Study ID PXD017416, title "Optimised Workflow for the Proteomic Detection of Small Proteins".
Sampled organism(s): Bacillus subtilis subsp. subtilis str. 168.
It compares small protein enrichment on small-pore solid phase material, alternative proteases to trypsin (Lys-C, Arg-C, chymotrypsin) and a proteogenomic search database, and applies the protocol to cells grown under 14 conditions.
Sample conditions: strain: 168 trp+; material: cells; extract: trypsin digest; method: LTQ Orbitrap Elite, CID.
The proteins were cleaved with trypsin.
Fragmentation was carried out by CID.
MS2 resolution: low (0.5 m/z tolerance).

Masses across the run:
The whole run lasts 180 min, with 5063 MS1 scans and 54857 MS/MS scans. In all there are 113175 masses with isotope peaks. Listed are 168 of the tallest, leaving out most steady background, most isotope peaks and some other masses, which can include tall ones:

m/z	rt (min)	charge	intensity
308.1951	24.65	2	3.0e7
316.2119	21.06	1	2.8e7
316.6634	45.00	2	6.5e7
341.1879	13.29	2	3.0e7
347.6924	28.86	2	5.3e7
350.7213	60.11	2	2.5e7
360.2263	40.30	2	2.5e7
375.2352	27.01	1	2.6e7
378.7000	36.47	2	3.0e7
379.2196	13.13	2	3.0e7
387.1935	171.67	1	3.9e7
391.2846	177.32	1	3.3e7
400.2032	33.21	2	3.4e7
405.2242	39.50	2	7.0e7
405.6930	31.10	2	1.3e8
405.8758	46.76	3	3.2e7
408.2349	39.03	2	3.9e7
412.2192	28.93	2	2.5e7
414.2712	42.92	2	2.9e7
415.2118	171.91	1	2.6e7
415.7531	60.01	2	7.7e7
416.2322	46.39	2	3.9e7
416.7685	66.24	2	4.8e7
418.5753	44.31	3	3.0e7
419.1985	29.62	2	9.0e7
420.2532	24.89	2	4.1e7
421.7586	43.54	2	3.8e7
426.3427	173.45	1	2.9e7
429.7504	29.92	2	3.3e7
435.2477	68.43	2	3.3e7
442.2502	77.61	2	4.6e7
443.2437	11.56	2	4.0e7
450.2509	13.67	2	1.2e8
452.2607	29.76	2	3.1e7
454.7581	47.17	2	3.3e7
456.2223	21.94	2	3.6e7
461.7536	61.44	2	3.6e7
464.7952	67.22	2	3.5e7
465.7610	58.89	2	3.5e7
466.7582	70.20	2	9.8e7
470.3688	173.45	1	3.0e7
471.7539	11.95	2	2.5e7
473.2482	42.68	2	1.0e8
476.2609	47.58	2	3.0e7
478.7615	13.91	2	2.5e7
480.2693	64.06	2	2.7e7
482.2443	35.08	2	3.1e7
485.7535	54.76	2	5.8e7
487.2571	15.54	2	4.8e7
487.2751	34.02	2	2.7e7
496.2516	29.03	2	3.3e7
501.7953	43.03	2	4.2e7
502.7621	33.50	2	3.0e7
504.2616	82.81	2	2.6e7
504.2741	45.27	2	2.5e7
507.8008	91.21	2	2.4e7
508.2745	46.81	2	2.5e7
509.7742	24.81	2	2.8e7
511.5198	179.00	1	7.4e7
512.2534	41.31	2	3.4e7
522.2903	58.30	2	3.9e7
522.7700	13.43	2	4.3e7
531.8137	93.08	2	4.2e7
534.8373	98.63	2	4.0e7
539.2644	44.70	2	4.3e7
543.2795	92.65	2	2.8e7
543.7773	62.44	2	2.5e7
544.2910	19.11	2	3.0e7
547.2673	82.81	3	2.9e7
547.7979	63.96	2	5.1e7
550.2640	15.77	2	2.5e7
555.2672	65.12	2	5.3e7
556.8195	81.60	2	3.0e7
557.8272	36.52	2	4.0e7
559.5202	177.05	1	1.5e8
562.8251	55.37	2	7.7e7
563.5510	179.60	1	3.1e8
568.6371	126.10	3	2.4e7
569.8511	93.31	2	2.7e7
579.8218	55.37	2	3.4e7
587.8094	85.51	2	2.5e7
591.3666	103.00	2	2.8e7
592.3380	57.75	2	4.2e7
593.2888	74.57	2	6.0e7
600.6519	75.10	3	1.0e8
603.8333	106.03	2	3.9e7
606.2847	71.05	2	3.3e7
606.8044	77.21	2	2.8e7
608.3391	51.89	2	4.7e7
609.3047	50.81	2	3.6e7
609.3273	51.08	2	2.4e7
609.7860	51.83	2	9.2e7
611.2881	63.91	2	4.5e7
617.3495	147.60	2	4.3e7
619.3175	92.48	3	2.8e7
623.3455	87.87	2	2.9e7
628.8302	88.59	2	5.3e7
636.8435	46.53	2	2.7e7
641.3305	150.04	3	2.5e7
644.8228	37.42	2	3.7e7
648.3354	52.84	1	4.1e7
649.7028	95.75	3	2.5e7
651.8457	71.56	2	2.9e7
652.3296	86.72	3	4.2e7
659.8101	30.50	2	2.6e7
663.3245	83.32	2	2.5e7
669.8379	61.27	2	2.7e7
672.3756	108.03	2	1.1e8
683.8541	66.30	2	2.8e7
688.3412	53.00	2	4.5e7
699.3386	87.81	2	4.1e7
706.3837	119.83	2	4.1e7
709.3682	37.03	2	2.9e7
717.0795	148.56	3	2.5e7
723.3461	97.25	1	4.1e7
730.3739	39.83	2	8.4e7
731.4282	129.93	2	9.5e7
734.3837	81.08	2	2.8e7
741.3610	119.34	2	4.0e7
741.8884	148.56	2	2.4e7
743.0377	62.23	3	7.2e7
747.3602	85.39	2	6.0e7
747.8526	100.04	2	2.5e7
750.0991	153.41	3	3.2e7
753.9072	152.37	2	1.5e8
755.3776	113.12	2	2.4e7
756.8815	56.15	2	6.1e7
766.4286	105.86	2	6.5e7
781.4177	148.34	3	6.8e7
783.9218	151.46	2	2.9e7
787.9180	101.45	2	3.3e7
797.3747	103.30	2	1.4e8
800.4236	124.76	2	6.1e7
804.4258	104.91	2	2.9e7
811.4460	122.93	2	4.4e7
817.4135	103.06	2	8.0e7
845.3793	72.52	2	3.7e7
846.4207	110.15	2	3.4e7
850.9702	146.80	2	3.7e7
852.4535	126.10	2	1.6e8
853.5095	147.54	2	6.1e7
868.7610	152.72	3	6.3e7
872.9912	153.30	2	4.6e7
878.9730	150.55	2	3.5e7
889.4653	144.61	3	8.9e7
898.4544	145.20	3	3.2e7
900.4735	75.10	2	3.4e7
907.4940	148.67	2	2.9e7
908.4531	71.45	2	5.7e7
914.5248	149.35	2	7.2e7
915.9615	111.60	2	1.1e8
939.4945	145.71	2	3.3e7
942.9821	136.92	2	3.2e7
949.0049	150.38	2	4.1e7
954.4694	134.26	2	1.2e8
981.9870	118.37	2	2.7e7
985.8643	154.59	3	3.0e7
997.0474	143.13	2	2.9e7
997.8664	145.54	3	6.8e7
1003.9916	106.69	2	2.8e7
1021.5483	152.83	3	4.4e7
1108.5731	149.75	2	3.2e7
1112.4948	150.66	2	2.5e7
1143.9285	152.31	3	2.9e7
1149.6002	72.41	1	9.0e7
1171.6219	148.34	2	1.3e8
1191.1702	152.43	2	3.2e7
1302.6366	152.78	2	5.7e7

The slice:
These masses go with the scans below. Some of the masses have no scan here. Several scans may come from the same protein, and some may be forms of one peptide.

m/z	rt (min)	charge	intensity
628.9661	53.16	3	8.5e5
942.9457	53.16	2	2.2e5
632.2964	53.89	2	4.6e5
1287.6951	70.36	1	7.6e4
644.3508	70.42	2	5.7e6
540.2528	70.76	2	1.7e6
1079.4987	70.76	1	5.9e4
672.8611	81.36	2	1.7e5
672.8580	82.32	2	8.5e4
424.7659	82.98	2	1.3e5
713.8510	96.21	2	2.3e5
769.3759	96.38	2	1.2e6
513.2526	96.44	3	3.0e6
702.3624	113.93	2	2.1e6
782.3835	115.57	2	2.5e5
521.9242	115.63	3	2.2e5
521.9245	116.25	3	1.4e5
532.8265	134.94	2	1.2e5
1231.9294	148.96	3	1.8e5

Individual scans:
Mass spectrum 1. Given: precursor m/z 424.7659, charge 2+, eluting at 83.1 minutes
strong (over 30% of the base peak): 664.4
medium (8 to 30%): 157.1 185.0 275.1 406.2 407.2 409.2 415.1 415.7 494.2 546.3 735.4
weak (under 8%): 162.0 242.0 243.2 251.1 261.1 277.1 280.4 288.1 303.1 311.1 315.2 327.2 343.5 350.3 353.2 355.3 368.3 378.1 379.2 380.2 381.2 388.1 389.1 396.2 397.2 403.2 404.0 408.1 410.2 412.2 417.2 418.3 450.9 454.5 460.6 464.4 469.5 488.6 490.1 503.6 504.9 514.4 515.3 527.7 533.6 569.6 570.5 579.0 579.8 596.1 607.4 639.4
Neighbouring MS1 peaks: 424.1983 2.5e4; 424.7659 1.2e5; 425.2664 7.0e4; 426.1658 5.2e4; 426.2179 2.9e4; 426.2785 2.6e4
ID: IAGISIFK, near certain, 99%
Marked peaks:
y3 407.2
y4 494.2
y6 664.4
y7 735.4
b2 185.0
b3 242.0
b4 355.3
y2-NH3 277.1
a2 157.1
prec-H2O++ 415.7
y3 isotope 408.1

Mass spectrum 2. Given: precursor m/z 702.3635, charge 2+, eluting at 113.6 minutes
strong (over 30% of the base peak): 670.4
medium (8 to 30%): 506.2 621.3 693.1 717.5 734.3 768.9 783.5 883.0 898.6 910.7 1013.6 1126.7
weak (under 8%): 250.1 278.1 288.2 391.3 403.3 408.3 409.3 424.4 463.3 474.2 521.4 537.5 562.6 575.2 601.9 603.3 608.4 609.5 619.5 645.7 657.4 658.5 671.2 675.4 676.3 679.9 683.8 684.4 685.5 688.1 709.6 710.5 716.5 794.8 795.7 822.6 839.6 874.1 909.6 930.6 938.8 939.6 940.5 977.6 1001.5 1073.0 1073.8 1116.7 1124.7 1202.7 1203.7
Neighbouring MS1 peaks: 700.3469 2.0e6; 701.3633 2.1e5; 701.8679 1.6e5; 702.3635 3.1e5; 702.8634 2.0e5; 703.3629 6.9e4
ID: [+57.0215]-GYLDDIPVADIR, very likely, 85%
Marked peaks:
y2 288.2
y3 403.3
y4 474.2
y6 670.4
y7 783.5
y8 898.6
y9 1013.6
y10 1126.7
b2 278.1
b3 391.3
b4 506.2
b5 621.3
b6 734.3
b8 930.6
b9 1001.5
b10 1116.7
b5-H2O 603.3
a2 250.1
prec-H2O++ 693.1

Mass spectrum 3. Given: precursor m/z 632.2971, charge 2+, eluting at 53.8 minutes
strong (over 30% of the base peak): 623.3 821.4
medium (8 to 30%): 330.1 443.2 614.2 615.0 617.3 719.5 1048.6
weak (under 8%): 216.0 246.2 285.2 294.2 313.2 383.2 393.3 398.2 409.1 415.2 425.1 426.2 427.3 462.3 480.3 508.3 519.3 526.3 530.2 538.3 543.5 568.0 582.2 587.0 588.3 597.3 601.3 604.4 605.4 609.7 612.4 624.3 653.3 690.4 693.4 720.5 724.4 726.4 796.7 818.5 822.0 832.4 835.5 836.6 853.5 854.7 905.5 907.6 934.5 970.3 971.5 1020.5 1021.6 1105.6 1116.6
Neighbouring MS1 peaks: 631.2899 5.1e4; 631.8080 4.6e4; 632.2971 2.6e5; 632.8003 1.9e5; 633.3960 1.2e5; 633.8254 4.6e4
ID: [+57.0215]-TGNLPADEDFK, likely, 65%
Marked peaks:
y3 409.1
y4 538.3
y6 724.4
y7 821.4
y8 934.5
y9 1048.6
b2 216.0
b3 330.1
b4 443.2
b9 970.3
b3-NH3 313.2
a4 415.2
prec-H2O++ 623.3
b9 isotope 971.5

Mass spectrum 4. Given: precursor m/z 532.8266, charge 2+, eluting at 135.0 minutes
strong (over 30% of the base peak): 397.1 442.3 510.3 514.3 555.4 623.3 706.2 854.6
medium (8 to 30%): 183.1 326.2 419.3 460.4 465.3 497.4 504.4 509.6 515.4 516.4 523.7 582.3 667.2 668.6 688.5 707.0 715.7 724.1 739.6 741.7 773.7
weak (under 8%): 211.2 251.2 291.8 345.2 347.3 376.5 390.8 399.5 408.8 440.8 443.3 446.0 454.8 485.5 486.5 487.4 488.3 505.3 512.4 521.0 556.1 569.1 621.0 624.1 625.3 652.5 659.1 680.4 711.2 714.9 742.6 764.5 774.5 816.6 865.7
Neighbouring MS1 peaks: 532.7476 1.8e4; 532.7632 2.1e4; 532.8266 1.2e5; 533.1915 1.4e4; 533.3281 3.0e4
ID: [+26.0157]-AIDALIPIGR, very likely, 85%
Marked peaks:
y3 345.2
y4 442.3
y5 555.4
y6 668.6
y7 739.6
y8 854.6
b2 211.2
b3 326.2
b4 397.1
b5 510.3
b6 623.3
a2 183.1
prec-H2O++ 523.7
y4 isotope 443.3

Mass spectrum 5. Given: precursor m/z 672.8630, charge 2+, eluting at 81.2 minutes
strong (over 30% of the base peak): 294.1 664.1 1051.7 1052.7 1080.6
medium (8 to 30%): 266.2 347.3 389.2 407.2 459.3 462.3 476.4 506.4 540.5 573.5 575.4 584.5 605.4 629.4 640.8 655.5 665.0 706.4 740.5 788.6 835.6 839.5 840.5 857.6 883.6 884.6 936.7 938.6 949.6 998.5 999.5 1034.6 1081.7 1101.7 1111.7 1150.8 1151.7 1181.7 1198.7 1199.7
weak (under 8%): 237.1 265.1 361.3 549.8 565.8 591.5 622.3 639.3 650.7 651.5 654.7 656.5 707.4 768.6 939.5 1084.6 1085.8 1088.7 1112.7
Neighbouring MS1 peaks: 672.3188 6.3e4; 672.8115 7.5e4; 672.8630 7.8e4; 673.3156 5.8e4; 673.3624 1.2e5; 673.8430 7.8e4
ID: H[+57.0215]VLVVYDDLSK, toss-up, 50% or [+57.0215]-HVLVVYDDLSK, toss-up, 40%
Marked peaks (best match):
y3 347.3
y4 462.3
y6 740.5
y7 839.5
y8 938.6
y9 1051.7
y10 1150.8
b2 294.1
b3 407.2
b4 506.4
b5 605.4
b6 768.6
b7 883.6
b8 998.5
b9 1111.7
b10 1198.7
y9-NH3 1034.6
b3-H2O 389.2
a2 266.2
prec-H2O++ 664.1
y7 isotope 840.5
b7 isotope 884.6
y8 isotope 939.5
b8 isotope 999.5
y9 isotope 1052.7
b9 isotope 1112.7
y10 isotope 1151.7
b10 isotope 1199.7

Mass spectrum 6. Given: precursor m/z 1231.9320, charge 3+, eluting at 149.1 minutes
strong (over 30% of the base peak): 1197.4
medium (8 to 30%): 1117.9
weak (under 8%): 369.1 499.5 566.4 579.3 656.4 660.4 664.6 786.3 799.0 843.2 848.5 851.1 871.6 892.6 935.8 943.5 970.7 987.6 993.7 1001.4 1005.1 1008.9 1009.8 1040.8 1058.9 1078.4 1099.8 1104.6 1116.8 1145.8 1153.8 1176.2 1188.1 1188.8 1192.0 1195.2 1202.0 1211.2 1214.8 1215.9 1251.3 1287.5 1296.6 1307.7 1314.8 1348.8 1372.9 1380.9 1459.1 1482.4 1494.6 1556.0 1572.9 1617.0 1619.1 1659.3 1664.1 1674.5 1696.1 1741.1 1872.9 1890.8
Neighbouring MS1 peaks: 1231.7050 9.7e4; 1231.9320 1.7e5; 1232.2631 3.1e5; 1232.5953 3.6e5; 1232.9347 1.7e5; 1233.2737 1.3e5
ID: none found

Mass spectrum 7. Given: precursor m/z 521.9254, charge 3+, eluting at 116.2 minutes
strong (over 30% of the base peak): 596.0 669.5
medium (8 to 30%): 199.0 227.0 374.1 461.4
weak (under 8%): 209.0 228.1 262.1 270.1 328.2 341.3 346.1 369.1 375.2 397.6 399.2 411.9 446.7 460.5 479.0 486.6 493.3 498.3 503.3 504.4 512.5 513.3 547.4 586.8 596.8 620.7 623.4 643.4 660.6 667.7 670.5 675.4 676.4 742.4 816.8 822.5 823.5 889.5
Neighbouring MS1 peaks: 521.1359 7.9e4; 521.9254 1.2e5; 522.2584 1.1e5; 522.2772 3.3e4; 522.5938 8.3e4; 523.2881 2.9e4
ID: [+26.0157]-EAFPGDVFYLHSR, likely, 80%
Marked peaks:
y3 399.2
y5 675.4
y6 822.5
y6++ 411.9
y7++ 461.4
y9++ 547.4
y10++ 596.0
y10+++ 397.6
y11++ 669.5
y11+++ 446.7
b2 227.0
b3 374.1
b7 742.4
a2 199.0
b3 isotope 375.2
y5 isotope 676.4
y6 isotope 823.5

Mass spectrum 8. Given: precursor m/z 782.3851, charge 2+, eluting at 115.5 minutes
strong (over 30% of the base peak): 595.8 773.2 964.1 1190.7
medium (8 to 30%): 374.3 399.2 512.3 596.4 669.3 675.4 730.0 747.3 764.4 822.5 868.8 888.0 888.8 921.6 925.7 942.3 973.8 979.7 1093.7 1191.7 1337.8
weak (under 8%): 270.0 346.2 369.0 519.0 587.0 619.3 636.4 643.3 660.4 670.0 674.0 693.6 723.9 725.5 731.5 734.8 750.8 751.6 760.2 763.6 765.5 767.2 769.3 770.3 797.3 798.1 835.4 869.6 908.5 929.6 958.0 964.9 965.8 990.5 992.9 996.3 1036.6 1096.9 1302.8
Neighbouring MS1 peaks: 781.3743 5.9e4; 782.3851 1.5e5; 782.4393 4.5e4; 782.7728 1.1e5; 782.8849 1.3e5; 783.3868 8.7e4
ID: [+26.0157]-EAFPGDVFYLHSR, very likely, 85%
Marked peaks:
y3 399.2
y4 512.3
y5 675.4
y6 822.5
y7 921.6
y8 1036.6
y8++ 519.0
y9 1093.7
y10 1190.7
y10++ 595.8
y11 1337.8
y11++ 669.3
b3 374.3
b6 643.3
a3 346.2
prec-H2O++ 773.2
y10 isotope 1191.7

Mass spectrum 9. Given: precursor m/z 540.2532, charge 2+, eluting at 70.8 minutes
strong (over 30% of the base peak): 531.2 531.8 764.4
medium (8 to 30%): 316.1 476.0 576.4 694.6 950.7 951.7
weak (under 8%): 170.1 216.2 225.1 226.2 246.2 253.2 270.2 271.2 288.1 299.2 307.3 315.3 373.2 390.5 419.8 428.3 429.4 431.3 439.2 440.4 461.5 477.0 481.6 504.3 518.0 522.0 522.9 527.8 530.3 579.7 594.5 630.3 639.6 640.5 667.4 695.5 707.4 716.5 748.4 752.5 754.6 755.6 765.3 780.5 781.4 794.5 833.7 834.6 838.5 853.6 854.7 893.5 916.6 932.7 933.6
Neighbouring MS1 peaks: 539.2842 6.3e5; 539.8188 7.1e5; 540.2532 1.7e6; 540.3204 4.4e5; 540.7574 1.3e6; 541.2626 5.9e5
ID: WEGMFNPAK, near certain, 99%
Marked peaks:
y3 315.3
y4 429.4
y5 576.4
y6 707.4
y7 764.4
y8 893.5
b2 316.1
b4 504.3
b6 765.3
a2 288.1
prec-H2O++ 531.2

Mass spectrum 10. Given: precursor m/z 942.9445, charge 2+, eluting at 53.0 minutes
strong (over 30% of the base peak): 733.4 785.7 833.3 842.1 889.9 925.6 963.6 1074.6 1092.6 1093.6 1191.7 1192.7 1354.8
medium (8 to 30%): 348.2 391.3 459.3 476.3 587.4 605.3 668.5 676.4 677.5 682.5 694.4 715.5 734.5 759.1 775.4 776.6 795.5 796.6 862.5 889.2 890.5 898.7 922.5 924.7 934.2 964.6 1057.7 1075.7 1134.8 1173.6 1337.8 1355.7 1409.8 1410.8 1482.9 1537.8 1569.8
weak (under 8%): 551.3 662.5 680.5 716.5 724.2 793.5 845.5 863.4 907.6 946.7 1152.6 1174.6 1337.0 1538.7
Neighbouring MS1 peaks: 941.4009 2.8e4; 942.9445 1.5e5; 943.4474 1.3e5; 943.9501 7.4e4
ID: SDISQYVETEKEQSNK, near certain, 99%
Marked peaks:
y3 348.2
y4 476.3
y5 605.3
y6 733.4
y7 862.5
y8 963.6
y9 1092.6
y10 1191.7
y11 1354.8
y12 1482.9
y13 1569.8
y13++ 785.7
y14++ 842.1
b6 694.4
b7 793.5
b8 922.5
b10 1152.6
b12 1409.8
b13 1537.8
y4-NH3 459.3
y6-H2O 715.5
y7-NH3 845.5
y10-H2O 1173.6
y11-NH3 1337.8
y15-H2O++ 890.5
b6-H2O 676.4
b7-H2O 775.4
y5-H2O or y10-H2O++ 587.4
y13-H2O++ or b7-NH3 776.6
prec-H2O++ 934.2
b6-H2O isotope 677.5
y6 isotope 734.5
y7 isotope 863.4
y8 isotope 964.6
y9 isotope 1093.6
y10 isotope 1192.7
y11 isotope 1355.7
b12 isotope 1410.8
b13 isotope 1538.7

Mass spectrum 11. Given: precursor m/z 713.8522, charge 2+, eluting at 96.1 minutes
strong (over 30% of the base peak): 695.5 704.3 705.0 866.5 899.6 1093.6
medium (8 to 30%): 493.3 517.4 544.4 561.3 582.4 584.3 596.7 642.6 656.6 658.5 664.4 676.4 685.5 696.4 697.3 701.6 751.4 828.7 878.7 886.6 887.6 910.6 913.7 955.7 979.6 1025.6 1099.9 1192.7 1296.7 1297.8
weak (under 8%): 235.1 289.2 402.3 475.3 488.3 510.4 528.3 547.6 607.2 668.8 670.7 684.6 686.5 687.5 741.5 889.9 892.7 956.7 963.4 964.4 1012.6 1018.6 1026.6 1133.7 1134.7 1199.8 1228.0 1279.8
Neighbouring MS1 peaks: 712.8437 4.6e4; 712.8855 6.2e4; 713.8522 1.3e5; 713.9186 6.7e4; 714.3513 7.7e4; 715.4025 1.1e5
ID: AYVNIDSFDINR, near certain, 99%
Marked peaks:
y2 289.2
y3 402.3
y4 517.4
y5 664.4
y6 751.4
y7 866.5
y8 979.6
y9 1093.6
y10 1192.7
b2 235.1
b5 561.3
b6 676.4
b8 910.6
b9 1025.6
b5-NH3 544.4
b6-H2O 658.5
prec-H2O++ 705.0
b9 isotope 1026.6

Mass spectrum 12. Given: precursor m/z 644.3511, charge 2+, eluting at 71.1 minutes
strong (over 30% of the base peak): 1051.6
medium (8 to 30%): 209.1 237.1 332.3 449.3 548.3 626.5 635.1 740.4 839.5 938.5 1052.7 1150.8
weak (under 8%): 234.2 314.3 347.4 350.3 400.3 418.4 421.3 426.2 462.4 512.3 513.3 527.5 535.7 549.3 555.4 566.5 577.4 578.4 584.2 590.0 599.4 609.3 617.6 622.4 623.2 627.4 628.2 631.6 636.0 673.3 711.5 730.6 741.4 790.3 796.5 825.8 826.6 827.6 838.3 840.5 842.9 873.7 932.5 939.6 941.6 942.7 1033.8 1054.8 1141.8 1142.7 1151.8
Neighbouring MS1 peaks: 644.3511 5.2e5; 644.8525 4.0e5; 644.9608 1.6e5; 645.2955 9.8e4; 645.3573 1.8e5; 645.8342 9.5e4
ID: HVLVVYDDLSK, near certain, 99%
Marked peaks:
y3 347.4
y4 462.4
y5 577.4
y6 740.4
y7 839.5
y8 938.5
y9 1051.6
y10 1150.8
b2 237.1
b3 350.3
b4 449.3
b5 548.3
b6 711.5
b7 826.6
b8 941.6
b10 1141.8
b3-H2O 332.3
a2 209.1
a4 421.3
prec-H2O++ 635.1
b5 isotope 549.3
y5 isotope 578.4
y6 isotope 741.4
b7 isotope 827.6
y7 isotope 840.5
y8 isotope 939.6
b8 isotope 942.7
y9 isotope 1052.7
b10 isotope 1142.7
y10 isotope 1151.8

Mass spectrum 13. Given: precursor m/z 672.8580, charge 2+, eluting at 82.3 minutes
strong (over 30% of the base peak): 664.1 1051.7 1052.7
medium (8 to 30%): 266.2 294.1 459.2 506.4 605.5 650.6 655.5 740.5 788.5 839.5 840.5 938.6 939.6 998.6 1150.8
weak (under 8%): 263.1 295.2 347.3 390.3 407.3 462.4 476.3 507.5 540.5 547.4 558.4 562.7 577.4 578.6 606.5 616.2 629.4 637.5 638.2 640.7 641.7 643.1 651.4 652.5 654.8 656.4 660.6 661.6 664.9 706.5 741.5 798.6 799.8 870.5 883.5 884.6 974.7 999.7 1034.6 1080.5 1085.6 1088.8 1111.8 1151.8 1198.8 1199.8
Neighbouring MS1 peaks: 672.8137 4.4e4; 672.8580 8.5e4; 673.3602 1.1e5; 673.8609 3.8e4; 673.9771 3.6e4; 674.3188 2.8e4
Compared with scan 12, the neutral mass is about 57.01 Da heavier. Recurring here: scan 12's y3, y4, y6, y7, y8, y9 and y10. Shifted by that mass: that scan's b2 to 294.1, b3 to 407.3, b4 to 506.4, b5 to 605.5, b7 to 883.5.
ID: [+57.0215]-HVLVVYDDLSK, toss-up, 60% or H[+57.0215]VLVVYDDLSK, long shot, 30%
Marked peaks (best match):
y3 347.3
y4 462.4
y6 740.5
y7 839.5
y8 938.6
y9 1051.7
y10 1150.8
b2 294.1
b3 407.3
b4 506.4
b5 605.5
b7 883.5
b8 998.6
b9 1111.8
b10 1198.8
y9-NH3 1034.6
a2 266.2
prec-H2O++ 664.1
b4 isotope 507.5
b5 isotope 606.5
y6 isotope 741.5
y7 isotope 840.5
b7 isotope 884.6
y8 isotope 939.6
b8 isotope 999.7
y9 isotope 1052.7
y10 isotope 1151.8
b10 isotope 1199.8

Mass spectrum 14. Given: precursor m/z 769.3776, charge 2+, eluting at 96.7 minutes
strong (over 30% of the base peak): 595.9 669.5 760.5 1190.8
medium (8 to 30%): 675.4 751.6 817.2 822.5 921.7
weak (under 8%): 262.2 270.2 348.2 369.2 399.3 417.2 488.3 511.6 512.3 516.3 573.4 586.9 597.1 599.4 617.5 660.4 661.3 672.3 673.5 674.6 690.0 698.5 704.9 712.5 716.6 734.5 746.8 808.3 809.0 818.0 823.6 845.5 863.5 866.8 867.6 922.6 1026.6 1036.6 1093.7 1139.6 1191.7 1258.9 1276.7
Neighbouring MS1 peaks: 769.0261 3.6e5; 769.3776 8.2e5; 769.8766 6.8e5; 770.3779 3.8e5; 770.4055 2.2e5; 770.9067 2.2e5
Against scan 8, the neutral mass is about 26.01 Da lighter. The peaks in common include scan 8's y5, y6, y7, y8, y9, y10, y10++ and y11++.
ID: EAFPGDVFYLHSR, near certain, 99%
Marked peaks:
y3 399.3
y4 512.3
y5 675.4
y6 822.5
y7 921.7
y8 1036.6
y9 1093.7
y10 1190.8
y10++ 595.9
y11++ 669.5
y12++ 704.9
b7 716.6
b9 1026.6
b10 1139.6
b11 1276.7
y10-H2O++ 586.9
y11-H2O++ 660.4
b6-H2O 599.4
b7-H2O 698.5
b8-H2O 845.5
prec-H2O++ 760.5
y6 isotope 823.6
y7 isotope 922.6
y10 isotope 1191.7

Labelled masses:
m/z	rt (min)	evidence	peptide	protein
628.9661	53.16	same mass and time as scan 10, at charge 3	SDISQYVETEKEQSNK	gltT
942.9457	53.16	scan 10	SDISQYVETEKEQSNK	gltT
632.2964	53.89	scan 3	[+57.0215]-TGNLPADEDFK (uncertain)	atpA, if the peptide is right
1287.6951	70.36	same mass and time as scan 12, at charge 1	HVLVVYDDLSK	atpA
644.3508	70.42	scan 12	HVLVVYDDLSK	atpA
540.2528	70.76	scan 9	WEGMFNPAK	gltT
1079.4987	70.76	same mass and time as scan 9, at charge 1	WEGMFNPAK	gltT
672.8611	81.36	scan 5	H[+57.0215]VLVVYDDLSK (site uncertain)	atpA
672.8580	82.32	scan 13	[+57.0215]-HVLVVYDDLSK (site uncertain)	atpA
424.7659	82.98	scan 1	IAGISIFK	gltT
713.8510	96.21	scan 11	AYVNIDSFDINR	sigW
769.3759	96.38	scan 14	EAFPGDVFYLHSR	atpA
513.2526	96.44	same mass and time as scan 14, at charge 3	EAFPGDVFYLHSR	atpA
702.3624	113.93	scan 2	[+57.0215]-GYLDDIPVADIR	atpA
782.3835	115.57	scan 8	[+26.0157]-EAFPGDVFYLHSR	atpA
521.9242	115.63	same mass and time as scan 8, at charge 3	[+26.0157]-EAFPGDVFYLHSR	atpA
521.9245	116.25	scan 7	[+26.0157]-EAFPGDVFYLHSR (uncertain)	atpA, if the peptide is right
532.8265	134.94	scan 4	[+26.0157]-AIDALIPIGR	atpA
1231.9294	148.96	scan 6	unassigned	-

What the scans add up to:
- Scans 1, 9 and 10: 3 peptides of Proton/sodium-glutamate symport protein (gltT, O07605). These scans cover residues 115-130, 247-254 and 403-411 of its 429 residues.
- Scans 2, 4, 5, 8, 12, 13 and 14: 4 peptides of ATP synthase subunit alpha (atpA, P37808). These scans cover residues 152-161, 255-265, 284-296 and 443-454 of its 502 residues. Scans 3 and 7 may belong here too.